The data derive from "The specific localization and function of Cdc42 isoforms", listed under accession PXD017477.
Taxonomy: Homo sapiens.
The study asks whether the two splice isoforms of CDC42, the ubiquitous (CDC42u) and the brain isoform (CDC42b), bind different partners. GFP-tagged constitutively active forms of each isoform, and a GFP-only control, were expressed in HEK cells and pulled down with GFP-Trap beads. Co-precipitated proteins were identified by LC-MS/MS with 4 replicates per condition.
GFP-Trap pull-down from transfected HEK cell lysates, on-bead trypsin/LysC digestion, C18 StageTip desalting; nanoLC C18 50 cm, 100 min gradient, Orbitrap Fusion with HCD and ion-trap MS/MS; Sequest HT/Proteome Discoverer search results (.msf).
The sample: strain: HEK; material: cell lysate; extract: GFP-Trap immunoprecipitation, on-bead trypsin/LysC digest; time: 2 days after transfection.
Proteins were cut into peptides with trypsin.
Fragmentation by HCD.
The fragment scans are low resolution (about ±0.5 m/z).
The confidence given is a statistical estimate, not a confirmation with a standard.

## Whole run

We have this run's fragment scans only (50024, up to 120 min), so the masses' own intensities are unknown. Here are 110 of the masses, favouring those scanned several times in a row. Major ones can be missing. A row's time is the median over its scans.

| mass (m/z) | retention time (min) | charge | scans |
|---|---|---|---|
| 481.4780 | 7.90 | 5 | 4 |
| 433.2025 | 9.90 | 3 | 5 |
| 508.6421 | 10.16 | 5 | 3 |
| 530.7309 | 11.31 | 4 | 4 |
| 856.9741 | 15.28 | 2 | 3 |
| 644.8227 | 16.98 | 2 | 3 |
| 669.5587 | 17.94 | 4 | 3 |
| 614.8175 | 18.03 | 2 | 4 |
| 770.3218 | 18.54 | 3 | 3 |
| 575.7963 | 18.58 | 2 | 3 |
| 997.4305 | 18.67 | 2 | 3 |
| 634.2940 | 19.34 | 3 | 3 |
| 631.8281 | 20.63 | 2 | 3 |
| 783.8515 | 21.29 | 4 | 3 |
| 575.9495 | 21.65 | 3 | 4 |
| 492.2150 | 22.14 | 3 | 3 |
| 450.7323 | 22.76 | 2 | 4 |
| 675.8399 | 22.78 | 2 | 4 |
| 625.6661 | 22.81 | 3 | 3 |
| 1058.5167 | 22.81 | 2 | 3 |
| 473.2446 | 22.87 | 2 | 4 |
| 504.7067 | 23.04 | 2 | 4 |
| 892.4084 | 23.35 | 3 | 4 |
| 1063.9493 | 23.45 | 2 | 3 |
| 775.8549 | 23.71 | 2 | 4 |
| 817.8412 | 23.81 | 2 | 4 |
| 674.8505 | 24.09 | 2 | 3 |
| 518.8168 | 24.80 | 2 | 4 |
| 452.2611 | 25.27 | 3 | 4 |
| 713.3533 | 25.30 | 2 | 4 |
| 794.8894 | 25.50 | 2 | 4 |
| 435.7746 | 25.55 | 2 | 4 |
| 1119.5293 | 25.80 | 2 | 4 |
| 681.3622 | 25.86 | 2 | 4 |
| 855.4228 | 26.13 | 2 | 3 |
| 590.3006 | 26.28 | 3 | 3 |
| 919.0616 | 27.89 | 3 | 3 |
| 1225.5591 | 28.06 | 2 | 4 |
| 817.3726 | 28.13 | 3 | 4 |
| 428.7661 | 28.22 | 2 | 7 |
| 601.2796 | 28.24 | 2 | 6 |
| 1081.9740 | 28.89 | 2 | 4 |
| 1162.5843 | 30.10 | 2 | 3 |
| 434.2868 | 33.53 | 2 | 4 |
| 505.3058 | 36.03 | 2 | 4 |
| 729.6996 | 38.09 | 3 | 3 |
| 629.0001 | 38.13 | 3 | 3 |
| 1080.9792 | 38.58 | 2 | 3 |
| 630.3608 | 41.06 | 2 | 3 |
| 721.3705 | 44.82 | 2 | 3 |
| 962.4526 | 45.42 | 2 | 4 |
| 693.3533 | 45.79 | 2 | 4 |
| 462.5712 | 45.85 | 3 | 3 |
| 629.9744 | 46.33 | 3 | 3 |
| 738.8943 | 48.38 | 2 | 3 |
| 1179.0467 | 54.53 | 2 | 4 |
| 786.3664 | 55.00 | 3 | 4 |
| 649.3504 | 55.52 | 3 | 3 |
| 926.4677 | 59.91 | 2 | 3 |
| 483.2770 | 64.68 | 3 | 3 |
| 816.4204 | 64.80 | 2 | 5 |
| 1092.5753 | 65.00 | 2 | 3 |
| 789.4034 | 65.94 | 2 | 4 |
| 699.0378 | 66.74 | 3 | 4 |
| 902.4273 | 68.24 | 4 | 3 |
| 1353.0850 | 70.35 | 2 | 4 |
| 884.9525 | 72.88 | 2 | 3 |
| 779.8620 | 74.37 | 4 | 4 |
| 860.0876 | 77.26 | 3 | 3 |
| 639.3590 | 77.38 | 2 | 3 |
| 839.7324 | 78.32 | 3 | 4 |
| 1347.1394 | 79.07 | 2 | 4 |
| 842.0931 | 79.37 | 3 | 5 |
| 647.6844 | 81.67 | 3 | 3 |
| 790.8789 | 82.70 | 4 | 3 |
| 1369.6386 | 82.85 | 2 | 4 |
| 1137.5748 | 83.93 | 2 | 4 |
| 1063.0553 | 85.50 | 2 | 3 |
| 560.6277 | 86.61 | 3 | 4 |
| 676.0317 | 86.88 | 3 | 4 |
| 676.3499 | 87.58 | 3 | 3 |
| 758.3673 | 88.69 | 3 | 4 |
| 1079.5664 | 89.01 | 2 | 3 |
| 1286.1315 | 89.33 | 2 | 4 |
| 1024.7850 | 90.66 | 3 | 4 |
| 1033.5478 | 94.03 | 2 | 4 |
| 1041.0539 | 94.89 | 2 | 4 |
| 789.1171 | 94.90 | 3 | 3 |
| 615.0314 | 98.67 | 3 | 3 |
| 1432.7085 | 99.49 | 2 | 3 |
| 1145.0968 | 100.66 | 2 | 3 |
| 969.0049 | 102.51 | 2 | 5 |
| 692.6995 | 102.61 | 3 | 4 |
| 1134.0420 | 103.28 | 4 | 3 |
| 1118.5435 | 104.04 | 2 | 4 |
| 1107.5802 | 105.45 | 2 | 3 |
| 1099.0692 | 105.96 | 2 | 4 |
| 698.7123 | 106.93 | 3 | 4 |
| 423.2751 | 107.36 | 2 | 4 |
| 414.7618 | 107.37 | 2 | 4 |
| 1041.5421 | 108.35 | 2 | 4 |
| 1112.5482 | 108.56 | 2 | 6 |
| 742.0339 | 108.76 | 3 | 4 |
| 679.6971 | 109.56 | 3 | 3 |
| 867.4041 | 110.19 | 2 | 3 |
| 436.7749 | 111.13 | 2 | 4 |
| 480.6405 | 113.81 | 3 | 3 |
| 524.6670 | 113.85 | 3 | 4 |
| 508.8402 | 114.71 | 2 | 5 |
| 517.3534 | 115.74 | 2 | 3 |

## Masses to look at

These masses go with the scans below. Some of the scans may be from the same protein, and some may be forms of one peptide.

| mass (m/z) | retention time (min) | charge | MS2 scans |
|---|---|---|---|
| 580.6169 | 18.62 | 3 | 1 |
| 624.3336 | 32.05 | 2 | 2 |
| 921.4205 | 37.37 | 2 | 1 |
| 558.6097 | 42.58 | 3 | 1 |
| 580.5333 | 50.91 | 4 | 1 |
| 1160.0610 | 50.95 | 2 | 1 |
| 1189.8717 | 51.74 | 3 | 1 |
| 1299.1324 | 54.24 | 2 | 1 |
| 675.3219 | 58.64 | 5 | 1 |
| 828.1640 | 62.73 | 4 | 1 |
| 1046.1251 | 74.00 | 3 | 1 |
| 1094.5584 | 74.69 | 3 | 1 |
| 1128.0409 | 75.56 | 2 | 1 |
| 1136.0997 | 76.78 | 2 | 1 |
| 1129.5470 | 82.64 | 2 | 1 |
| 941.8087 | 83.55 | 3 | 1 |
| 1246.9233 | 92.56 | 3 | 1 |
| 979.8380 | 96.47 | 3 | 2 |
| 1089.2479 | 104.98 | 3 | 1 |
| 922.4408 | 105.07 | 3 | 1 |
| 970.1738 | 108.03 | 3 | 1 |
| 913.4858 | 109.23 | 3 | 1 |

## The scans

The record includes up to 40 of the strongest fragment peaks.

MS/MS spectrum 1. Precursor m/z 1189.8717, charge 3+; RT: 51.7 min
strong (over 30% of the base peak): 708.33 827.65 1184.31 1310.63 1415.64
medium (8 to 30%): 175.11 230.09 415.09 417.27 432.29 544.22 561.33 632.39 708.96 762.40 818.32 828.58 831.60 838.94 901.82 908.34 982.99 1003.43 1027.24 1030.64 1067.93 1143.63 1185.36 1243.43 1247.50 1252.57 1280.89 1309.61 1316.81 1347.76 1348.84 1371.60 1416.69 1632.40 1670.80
Match: QTMAEVFEKEQSICAAEEQPAEDGQGETNKNR
Reliability: fairly high, 90%
Protein: Translocation protein SEC63 homolog (SEC63, Q9UGP8)
Explained peaks: y1 (175.11), b2 (230.09), b4-NH3 (415.09), y3 (417.27), b4 (432.29), b5-NH3 (544.22), b5 (561.33), y5 (632.39), y13(2+) (708.33), y7 (818.32), y16(2+) (901.82), a8 (908.34), y9 (1003.43), b19-H2O(2+) (1067.93), y11 (1247.50), y23(2+) (1252.57), y24(2+) (1316.81), y13 (1415.64), y13 M+1 (1416.69)

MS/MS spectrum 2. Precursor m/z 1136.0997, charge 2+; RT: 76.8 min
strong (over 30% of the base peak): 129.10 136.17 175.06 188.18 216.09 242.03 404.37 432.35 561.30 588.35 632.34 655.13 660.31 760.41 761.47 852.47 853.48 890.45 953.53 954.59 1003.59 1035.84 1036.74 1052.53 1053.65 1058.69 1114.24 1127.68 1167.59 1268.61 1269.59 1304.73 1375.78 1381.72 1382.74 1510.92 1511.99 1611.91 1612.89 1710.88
Match: KGFVEVTELTDVTYTSNLVR
Reliability: high, 99%
Protein: DnaJ homolog subfamily C member 16 (DNAJC16, Q9Y2G8)
Explained peaks: Y immonium (136.17), y1 (175.06), b4 (432.35), b5 (561.30), y5 (588.35), a6 (632.34), b6 (660.31), b7 (761.47), y7 (852.47), b8 (890.45), y8 (953.53), y8 M+1 (954.59), b9 (1003.59), y9 (1052.53), y9 M+1 (1053.65), y10 (1167.59), y11 (1268.61), y11 M+1 (1269.59), y12 (1381.72), y12 M+1 (1382.74), y13 (1510.92), y13 M+1 (1511.99), y14 (1611.91), y14 M+1 (1612.89), y15 (1710.88)

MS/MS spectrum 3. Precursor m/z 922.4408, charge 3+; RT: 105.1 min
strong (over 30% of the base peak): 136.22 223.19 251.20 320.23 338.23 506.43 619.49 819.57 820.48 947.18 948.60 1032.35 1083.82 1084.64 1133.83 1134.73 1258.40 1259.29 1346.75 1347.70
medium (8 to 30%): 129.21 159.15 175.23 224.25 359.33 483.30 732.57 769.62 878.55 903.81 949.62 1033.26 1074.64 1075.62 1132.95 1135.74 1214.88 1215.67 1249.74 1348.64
Match: SYSYVCGISSKDEPDWESLIFLAR
Reliability: fairly high, 90%
Protein: GMP synthase [glutamine-hydrolyzing] (GMPS, P49915)
Explained peaks: Y immonium (136.22), W immonium (159.15), y1 (175.23), a2 (223.19), b2 (251.20), b3-H2O (320.23), b3 (338.23), y3 (359.33), b4-H2O (483.30), y4 (506.43), y5 (619.49), y6 (732.57), y7 (819.57), y15(2+) (903.81), y16(2+) (947.18), y8 (948.60), y8 M+1 (949.62), y18(2+) (1032.35), y19(2+) (1083.82), y20(2+) (1132.95), y9 (1134.73), y9 M+1 (1135.74), y21(2+) (1214.88), y10 (1249.74), y22(2+) (1258.40), y11 (1346.75), y11 M+1 (1347.70)

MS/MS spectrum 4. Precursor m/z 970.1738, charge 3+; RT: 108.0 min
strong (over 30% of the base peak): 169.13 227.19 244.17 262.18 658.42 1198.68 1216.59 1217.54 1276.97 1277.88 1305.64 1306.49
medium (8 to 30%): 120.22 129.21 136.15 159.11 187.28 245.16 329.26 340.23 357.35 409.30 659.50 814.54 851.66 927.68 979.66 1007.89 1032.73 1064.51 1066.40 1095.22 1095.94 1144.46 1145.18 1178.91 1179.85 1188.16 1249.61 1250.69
Match: SVGIPVLCLNSVDDVFSPSHAIPIETAK
Reliability: fairly high, 90%
Protein: Phospholipase ABHD3 (ABHD3, Q8WU67)
Explained peaks: F immonium (120.22), y1-H2O (129.21), a2 (159.11), b2-H2O (169.13), b2 (187.28), b3 (244.17), a4 (329.26), b4 (357.35), y6 (658.42), y6 M+1 (659.50), y24(3+) (851.66), y9 (979.66), y22(2+) (1178.91), y24(2+) (1276.97)

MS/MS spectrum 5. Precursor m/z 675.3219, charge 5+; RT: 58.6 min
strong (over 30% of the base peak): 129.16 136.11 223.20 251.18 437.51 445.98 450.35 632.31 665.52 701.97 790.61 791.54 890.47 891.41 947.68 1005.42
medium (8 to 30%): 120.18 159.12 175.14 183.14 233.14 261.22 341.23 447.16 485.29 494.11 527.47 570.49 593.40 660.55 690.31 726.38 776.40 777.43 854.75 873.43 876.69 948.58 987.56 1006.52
Match: HISEGCVFIYCQVGEKPYWKDPNNDFRK
Reliability: fairly high, 90%
Protein: Thioredoxin domain-containing protein 17 (TXNDC17, Q9BRA2)
Explained peaks: F immonium (120.18), y1-H2O (129.16), Y immonium (136.11), W immonium (159.12), a2 (223.20), b2-H2O (233.14), b2 (251.18), b8(2+) (437.51), y7(2+) (445.98), y3 (450.35), y15(3+) (632.31), y10(2+) (660.55), b7 (726.38), y6-NH3 (776.40), y13(2+) or b22-H2O(3+) (854.75), b8 (873.43), y7 (890.47), y7 M+1 (891.41), y15(2+) (947.68), y8-H2O (987.56), y8 (1005.42), y8 M+1 (1006.52)

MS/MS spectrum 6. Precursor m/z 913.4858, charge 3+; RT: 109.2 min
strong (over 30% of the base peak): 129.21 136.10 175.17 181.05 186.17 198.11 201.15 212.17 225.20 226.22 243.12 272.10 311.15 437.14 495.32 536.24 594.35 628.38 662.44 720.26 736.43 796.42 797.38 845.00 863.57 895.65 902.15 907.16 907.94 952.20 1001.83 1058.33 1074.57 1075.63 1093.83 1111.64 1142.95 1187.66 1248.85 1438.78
Match: QNPNVALVLTSYGGHIGFLEGIWPR
Reliability: high, 99%
Protein: Phospholipase ABHD3 (ABHD3, Q8WU67)
Explained peaks: Y immonium (136.10), y1 (175.17), b2 (243.12), y2 (272.10), y10(2+) (594.35), y5 (628.38), y13(2+) (720.26), y15(2+) (845.00), y16(2+) (895.65), y17(2+) (952.20), y18(2+) (1001.83), y19(2+) (1058.33), y9 (1074.57), y9 M+1 (1075.63), y20(2+) (1093.83), y21(2+) (1142.95), y10 (1187.66), y23(2+) (1248.85), y13 (1438.78)

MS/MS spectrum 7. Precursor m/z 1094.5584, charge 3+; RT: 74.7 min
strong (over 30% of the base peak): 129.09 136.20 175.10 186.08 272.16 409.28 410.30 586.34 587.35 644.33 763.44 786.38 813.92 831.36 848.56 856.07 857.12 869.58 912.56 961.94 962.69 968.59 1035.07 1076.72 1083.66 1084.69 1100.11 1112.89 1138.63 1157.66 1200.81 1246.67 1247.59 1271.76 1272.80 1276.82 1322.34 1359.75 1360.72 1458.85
Match: WTHSGREIAVGDSEGQIVIYDVGEQIAVPR
Reliability: fairly high, 90%
Protein: Cytoplasmic dynein 1 intermediate chain 2 (DYNC1I2, Q13409)
Explained peaks: Y immonium (136.20), y1 (175.10), y2 (272.16), b14(2+) (763.44), b16(2+) (856.07), y8 (869.58), b17(2+) (912.56), b18(2+) (961.94), y9 (968.59), y10 (1083.66), y10 M+1 (1084.69), b20(2+) (1100.11), b21(2+) (1157.66), y11 (1246.67), y11 M+1 (1247.59), y12 (1359.75), y12 M+1 (1360.72), y13 (1458.85)

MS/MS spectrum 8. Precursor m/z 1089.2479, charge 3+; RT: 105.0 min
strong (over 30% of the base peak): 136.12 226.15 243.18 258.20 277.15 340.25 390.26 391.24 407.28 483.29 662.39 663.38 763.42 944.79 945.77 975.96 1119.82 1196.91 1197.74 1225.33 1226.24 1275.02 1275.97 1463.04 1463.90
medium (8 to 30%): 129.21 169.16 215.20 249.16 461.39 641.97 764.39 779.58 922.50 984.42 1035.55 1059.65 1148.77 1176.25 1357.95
Match: YIIVTQVGPGPQILDDPCAHLLGPDGLPKPAA
Reliability: fairly high, 90%
Protein: Diphosphomevalonate decarboxylase (MVD, P53602)
Explained peaks: Y immonium (136.12), a2 (249.16), y3 (258.20), b2 (277.15), b3 (390.26), a4 (461.39), y5 (483.29), y10 (922.50), y11 (1035.55), b20(2+) (1059.65), y22(2+) (1119.82), y12 (1148.77), y24(2+) (1196.91), y25(2+) (1225.33), y26(2+) (1275.02)

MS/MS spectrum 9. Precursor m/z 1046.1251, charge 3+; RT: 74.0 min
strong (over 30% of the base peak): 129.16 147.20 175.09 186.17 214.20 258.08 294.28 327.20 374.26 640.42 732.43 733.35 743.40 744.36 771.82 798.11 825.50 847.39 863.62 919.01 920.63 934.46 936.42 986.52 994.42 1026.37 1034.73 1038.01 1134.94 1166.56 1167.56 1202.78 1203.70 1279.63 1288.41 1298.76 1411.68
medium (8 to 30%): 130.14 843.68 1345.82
Match: KTRYDSGQDLDEEGMNMGDFDPNNIFK
Reliability: fairly high, 90%
Protein: DnaJ homolog subfamily C member 7 (DNAJC7, Q99615)
Explained peaks: y1-H2O (129.16), y1 (147.20), y2 (294.28), b11(2+) (640.42), y6 (732.43), y6 M+1 (733.35), y13(2+) (771.82), b14(2+) (798.11), y7 (847.39), b15(2+) (863.62), b16(2+) (920.63), b8 (936.42), y8 (994.42), y10 (1166.56), y10 M+1 (1167.56), b21(2+) (1202.78), b11 (1279.63), y12 (1411.68)

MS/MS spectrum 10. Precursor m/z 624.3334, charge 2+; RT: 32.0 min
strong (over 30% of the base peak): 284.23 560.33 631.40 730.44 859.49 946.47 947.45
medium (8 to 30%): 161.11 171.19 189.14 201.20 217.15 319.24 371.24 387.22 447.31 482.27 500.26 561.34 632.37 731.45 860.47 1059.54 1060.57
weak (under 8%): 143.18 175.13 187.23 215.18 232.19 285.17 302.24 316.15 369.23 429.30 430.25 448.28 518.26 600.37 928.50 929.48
Match: no reliable match

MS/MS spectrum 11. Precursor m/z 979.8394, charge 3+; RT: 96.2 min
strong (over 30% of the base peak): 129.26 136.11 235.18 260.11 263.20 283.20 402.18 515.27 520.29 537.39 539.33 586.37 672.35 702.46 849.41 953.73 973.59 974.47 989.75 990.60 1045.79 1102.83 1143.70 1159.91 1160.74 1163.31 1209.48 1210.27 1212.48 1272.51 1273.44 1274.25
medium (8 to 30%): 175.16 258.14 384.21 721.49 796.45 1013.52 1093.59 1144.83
Match: DFEGAVDLLDKLNHYLEDKPSPPPVK selected as M+1
Reliability: medium, 65%
Not ruled out: DFEGAVDLLDKLN[Deamidated]HYLEDKPSPPPVK - very low, 20%; none of these - very low, 15%
Deamidation and a 13C precursor both add about 1 Da.
Protein: Exocyst complex component 8 (EXOC8, Q8IYI6)
Explained peaks for the leading candidate: Y immonium (136.11), a2 (235.18), b2 (263.20), b5 (520.29), y5 (537.39), y7 (721.49), y8 or y23(3+) (849.41), p-H2O(3+) (973.59), y18(2+) (1045.79), y10 (1093.59), y20(2+) (1159.91), y21(2+) (1209.48), y23(2+) (1273.44)

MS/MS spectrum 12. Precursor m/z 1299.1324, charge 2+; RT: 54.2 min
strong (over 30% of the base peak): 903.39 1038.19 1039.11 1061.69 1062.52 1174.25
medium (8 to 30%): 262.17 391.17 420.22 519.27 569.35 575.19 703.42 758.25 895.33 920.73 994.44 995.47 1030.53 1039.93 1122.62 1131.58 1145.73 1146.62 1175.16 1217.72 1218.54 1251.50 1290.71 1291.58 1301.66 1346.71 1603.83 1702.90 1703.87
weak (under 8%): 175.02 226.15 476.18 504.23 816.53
Match: SYGPAPGAGHVQEESNLSLQALESR
Reliability: high, 99%
Protein: Aminoacyl tRNA synthase complex-interacting multifunctional protein 2 (AIMP2, Q13155)
Explained peaks: y1 (175.02), y2 (262.17), y3 (391.17), b5 (476.18), y4 (504.23), y5 (575.19), y6 (703.42), b9 (758.25), y7 (816.53), b10 (895.33), y8 (903.39), y16(2+) (920.73), b11 (994.44), b11 M+1 (995.47), y20(2+) (1061.69), b12 (1122.62), y22(2+) (1145.73), y23(2+) (1174.25), y11 (1217.72), y11 M+1 (1218.54), b13 (1251.50), y12 (1346.71), y14 (1603.83), y15 (1702.90), y15 M+1 (1703.87)

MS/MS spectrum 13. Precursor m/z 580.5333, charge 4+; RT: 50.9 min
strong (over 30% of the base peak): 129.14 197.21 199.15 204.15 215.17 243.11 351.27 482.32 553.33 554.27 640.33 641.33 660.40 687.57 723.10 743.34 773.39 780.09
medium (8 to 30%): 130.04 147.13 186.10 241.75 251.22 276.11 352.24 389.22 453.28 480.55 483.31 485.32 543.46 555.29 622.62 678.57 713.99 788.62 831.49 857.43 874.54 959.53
Match: ELLDLHKQPTSEANCSAMFGK
Reliability: fairly high, 90%
Protein: Sister chromatid cohesion protein PDS5 homolog A (PDS5A, Q29RF7)
Explained peaks: y1-H2O (129.14), y1 (147.13), y2-H2O (186.10), y2 (204.15), a2 (215.17), y4(2+) (241.75), b2 (243.11), y3 (351.27), y3 M+1 (352.24), b4-H2O (453.28), y4 (482.32), y4 M+1 (483.31), y5 (553.33), y5 M+1 (554.27), y6 (640.33), y6 M+1 (641.33), b13-H2O(2+) (723.10), y7 (743.34), b14-H2O(2+) (780.09), b7-H2O or b15-H2O(2+) (831.49), y8 (857.43), b8-H2O (959.53)

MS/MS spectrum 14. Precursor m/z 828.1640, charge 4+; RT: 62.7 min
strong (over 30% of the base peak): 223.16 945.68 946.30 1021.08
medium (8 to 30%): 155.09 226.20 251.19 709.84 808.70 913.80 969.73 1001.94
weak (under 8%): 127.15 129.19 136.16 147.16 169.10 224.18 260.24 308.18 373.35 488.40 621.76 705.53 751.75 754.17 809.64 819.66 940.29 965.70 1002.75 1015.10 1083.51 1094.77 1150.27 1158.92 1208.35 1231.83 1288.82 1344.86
Match: SYGPAPGAGHVQEESNLSLQALESRQDDILK
Reliability: fairly high, 90%
Protein: Aminoacyl tRNA synthase complex-interacting multifunctional protein 2 (AIMP2, Q13155)
Explained peaks: y1-H2O (129.19), Y immonium (136.16), y1 (147.16), a2 (223.16), b2 (251.19), y2 (260.24), b3 (308.18), y3 (373.35), y4 (488.40), y14(2+) (808.70), y26(3+) (945.68), y17(2+) (965.70), y28(3+) (1001.94), y19(2+) (1094.77), y20(2+) (1158.92), y21(2+) (1208.35)

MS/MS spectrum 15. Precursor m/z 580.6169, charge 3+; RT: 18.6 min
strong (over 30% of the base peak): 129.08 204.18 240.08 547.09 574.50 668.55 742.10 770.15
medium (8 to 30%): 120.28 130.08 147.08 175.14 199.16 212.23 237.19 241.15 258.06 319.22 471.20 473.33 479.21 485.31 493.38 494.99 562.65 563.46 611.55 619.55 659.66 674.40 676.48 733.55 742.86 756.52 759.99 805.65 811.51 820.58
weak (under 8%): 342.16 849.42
Match: EQFNEFRDLNKDGK
Reliability: high, 99%
Protein: Reticulocalbin-1 (RCN1, Q15293)
Explained peaks: F immonium (120.28), y1-H2O (129.08), y1 (147.08), y2 (204.18), b2-H2O (240.08), b2 (258.06), y3 (319.22), y8(2+) (473.33), y9(2+) (547.09), p-H2O(3+) (574.50), y10(2+) (611.55), y11(2+) (668.55), y6 (674.40), y12(2+) (742.10), b12-H2O(2+) (759.99)

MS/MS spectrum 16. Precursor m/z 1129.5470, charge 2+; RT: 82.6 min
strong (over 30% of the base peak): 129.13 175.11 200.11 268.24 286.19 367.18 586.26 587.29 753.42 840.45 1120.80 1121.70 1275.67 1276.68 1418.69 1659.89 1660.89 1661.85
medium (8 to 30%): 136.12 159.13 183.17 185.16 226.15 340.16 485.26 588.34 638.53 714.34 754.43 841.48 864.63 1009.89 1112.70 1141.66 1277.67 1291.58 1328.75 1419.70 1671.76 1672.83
Match: SVREDGVFNISVDNTCSLFR
Reliability: low, 60%
Not ruled out: none of these - low, 40%
Protein: GMP synthase [glutamine-hydrolyzing] (GMPS, P49915), if the peptide is right
Explained peaks: a2 (159.13), y1 (175.11), b5 (587.29), b5 M+1 (588.34), y7 (840.45), y7 M+1 (841.48), p-H2O(2+) (1120.80), y10 (1141.66), b13 (1418.69), b13 M+1 (1419.70), y15 (1671.76), y15 M+1 (1672.83)

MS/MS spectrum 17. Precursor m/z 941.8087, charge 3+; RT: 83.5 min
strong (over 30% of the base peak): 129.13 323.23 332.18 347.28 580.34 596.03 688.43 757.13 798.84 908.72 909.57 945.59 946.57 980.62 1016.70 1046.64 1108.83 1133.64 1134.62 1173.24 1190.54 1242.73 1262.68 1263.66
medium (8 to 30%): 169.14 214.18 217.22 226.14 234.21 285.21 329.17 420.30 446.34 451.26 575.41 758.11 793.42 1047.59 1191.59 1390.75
Match: ICDFENASKPQSIQESTGSIIEVLSK
Reliability: fairly high, 90%
Protein: Peroxisomal multifunctional enzyme type 2 (HSD17B4, P51659)
Explained peaks: y1-H2O (129.13), b2 (217.22), y2 (234.21), y3-H2O (329.17), b3 (332.18), y3 (347.28), y4 (446.34), a4 (451.26), y5 (575.41), y6 (688.43), b7 (793.42), y17(2+) (908.72), y9 (945.59), y9 M+1 (946.57), y10 (1046.64), y10 M+1 (1047.59), y21(2+) (1108.83), y11 (1133.64), y11 M+1 (1134.62), y22(2+) (1173.24), y12 (1262.68), y12 M+1 (1263.66), y13 (1390.75)

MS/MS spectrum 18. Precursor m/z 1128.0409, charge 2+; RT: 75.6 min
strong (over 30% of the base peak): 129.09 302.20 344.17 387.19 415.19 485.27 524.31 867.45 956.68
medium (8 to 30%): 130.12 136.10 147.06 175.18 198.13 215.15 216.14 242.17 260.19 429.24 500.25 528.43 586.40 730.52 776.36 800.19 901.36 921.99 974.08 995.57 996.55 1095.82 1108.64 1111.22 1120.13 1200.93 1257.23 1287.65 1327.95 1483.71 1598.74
Match: LDDAIEDCTNAVKLDDTYIK
Reliability: fairly high, 90%
Protein: DnaJ homolog subfamily C member 7 (DNAJC7, Q99615)
Explained peaks: y1-H2O (129.09), Y immonium (136.10), y1 (147.06), y2-H2O (242.17), y2 (260.19), b3 (344.17), a4 (387.19), b4 (415.19), a5 (500.25), y4 (524.31), b5 (528.43), y7 (867.45), y17(2+) (956.68), y8 (995.57), y8 M+1 (996.55), y13 (1483.71), y14 (1598.74)

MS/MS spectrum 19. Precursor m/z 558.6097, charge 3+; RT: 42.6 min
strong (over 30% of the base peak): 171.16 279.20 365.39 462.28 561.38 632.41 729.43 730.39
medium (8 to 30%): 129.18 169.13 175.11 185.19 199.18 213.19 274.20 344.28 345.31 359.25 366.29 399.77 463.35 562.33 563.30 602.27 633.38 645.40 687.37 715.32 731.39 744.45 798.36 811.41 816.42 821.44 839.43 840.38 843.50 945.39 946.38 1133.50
Match: AGDKDDITEPAVCALR
Reliability: fairly high, 90%
Protein: Junction plakoglobin (JUP, P14923)
Explained peaks: b2 (129.18), y1 (175.11), y3 (359.25), y7(2+) (365.39), b8-H2O(2+) (399.77), y4 (462.28), y4 M+1 (463.35), y5 (561.38), y5 M+1 (562.33), b6 (602.27), y6 (632.41), y6 M+1 (633.38), a7 (687.37), b7 (715.32), y7 (729.43), y7 M+1 (730.39), b8-H2O (798.36), b8 (816.42), b9 (945.39), b9 M+1 (946.38)

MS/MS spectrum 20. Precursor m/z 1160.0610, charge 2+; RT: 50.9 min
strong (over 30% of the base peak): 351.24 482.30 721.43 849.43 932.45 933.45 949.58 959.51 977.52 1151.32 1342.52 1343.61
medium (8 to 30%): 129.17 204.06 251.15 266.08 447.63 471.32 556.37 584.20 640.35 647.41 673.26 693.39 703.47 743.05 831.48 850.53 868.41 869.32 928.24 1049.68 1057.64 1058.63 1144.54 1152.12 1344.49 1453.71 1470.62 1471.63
The same neutral mass as scan 13, in a different charge state and at about the same time. The peaks in common include that scan's y2, y3, y4, y6 and y7.
Match: ELLDLHKQPTSEANCSAMFGK
Reliability: fairly high, 90%
Protein: Sister chromatid cohesion protein PDS5 homolog A (PDS5A, Q29RF7)
Explained peaks: y1-H2O (129.17), y2 (204.06), y3 (351.24), b4 (471.32), y4 (482.30), a5 (556.37), b5 (584.20), y6 (640.35), a6 (693.39), b6-H2O (703.47), b6 (721.43), y7 (743.05), b7-H2O (831.48), b7 (849.43), b7 M+1 (850.53), y16(2+) (868.41), y9 (928.24), a8 (949.58), b8-H2O (959.51), b8 (977.52), b9-NH3 or y10 (1057.64), b19(2+) (1058.63), y11 (1144.54), p-H2O(2+) (1151.32), y13 (1342.52), y13 M+1 (1343.61), y14-NH3 (1453.71), y14 (1470.62), y14 M+1 (1471.63)

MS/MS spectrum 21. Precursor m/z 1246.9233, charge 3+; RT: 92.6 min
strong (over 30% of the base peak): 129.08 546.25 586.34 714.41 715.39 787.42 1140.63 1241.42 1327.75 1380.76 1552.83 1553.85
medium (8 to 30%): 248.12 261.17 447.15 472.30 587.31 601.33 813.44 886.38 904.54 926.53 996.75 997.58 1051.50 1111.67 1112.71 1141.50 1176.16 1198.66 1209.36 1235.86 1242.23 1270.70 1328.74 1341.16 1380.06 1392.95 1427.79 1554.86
Match: LTKEEILENWNMFVGSQATNYGEDLTKNHDEL
Reliability: fairly high, 90%
Protein: Reticulocalbin-1 (RCN1, Q15293)
Explained peaks: y2 (261.17), b4 (472.30), b5 (601.33), b6 (714.41), b6 M+1 (715.39), y18(2+) (996.75), y31(3+) (1209.36), y11 (1270.70)

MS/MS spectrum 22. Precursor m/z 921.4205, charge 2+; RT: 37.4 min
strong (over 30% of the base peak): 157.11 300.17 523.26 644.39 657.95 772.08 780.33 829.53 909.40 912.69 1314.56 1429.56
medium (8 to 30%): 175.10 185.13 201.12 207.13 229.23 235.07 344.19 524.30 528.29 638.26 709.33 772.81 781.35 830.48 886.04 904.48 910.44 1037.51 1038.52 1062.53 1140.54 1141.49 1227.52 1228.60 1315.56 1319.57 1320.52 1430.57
Match: ALDLDSSCKEAADGYQR
Reliability: fairly high, 90%
Protein: Stress-induced-phosphoprotein 1 (STIP1, P31948)
Explained peaks: a2 or y1-H2O (157.11), y1 (175.10), b2 (185.13), b3 (300.17), y4 (523.26), y4 M+1 (524.30), b5 (528.29), y5 (638.26), y12(2+) (657.95), y6 (709.33), y14(2+) (772.08), y7 (780.33), y7 M+1 (781.35), y15(2+) (829.53), y16(2+) (886.04), y8 (909.40), y8 M+1 (910.44), p-H2O(2+) (912.69), y9 (1037.51), y9 M+1 (1038.52), b10 (1062.53), y10 (1140.54), y10 M+1 (1141.49), y11 (1227.52), y11 M+1 (1228.60), y12 (1314.56), y12 M+1 (1315.56), b13 (1319.57), b13 M+1 (1320.52), y13 (1429.56), y13 M+1 (1430.57)

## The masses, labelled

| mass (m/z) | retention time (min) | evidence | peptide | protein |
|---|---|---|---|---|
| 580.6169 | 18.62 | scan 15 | EQFNEFRDLNKDGK | RCN1 |
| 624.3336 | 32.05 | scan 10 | not assigned | - |
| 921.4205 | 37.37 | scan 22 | ALDLDSSCKEAADGYQR | STIP1 |
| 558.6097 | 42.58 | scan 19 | AGDKDDITEPAVCALR | JUP |
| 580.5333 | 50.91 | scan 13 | ELLDLHKQPTSEANCSAMFGK | PDS5A |
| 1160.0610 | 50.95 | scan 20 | ELLDLHKQPTSEANCSAMFGK | PDS5A |
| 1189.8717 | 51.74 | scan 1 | QTMAEVFEKEQSICAAEEQPAEDGQGETNKNR | SEC63 |
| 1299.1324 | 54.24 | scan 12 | SYGPAPGAGHVQEESNLSLQALESR | AIMP2 |
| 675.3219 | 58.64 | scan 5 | HISEGCVFIYCQVGEKPYWKDPNNDFRK | TXNDC17 |
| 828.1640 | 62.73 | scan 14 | SYGPAPGAGHVQEESNLSLQALESRQDDILK | AIMP2 |
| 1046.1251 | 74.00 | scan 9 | KTRYDSGQDLDEEGMNMGDFDPNNIFK | DNAJC7 |
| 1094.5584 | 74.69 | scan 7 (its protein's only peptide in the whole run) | WTHSGREIAVGDSEGQIVIYDVGEQIAVPR | DYNC1I2 (rests on one peptide) |
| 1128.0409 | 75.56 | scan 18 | LDDAIEDCTNAVKLDDTYIK | DNAJC7 |
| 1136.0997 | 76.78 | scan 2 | KGFVEVTELTDVTYTSNLVR | DNAJC16 |
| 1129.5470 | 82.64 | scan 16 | SVREDGVFNISVDNTCSLFR (uncertain) | GMPS, if the peptide is right |
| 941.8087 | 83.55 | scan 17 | ICDFENASKPQSIQESTGSIIEVLSK | HSD17B4 |
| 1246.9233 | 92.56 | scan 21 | LTKEEILENWNMFVGSQATNYGEDLTKNHDEL | RCN1 |
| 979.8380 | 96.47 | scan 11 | DFEGAVDLLDKLNHYLEDKPSPPPVK selected as M+1 (uncertain) | EXOC8 |
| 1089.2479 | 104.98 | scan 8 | YIIVTQVGPGPQILDDPCAHLLGPDGLPKPAA | MVD |
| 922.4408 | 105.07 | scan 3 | SYSYVCGISSKDEPDWESLIFLAR | GMPS |
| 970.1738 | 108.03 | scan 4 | SVGIPVLCLNSVDDVFSPSHAIPIETAK | ABHD3 |
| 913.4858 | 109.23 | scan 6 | QNPNVALVLTSYGGHIGFLEGIWPR | ABHD3 |

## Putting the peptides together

- Scans 4 and 6: 2 peptides of Phospholipase ABHD3 (ABHD3, Q8WU67). These scans cover residues 333-385 of its 409 residues.
- Scans 9 and 18: 2 peptides of DnaJ homolog subfamily C member 7 (DNAJC7, Q99615). These scans cover residues 310-329 and 444-470 of its 494 residues.
- Scans 12 and 14: 2 peptides of Aminoacyl tRNA synthase complex-interacting multifunctional protein 2 (AIMP2, Q13155). These scans cover residues 34-64 of its 320 residues.
- Scans 15 and 21: 2 peptides of Reticulocalbin-1 (RCN1, Q15293). These scans cover residues 250-263 and 300-331 of its 331 residues.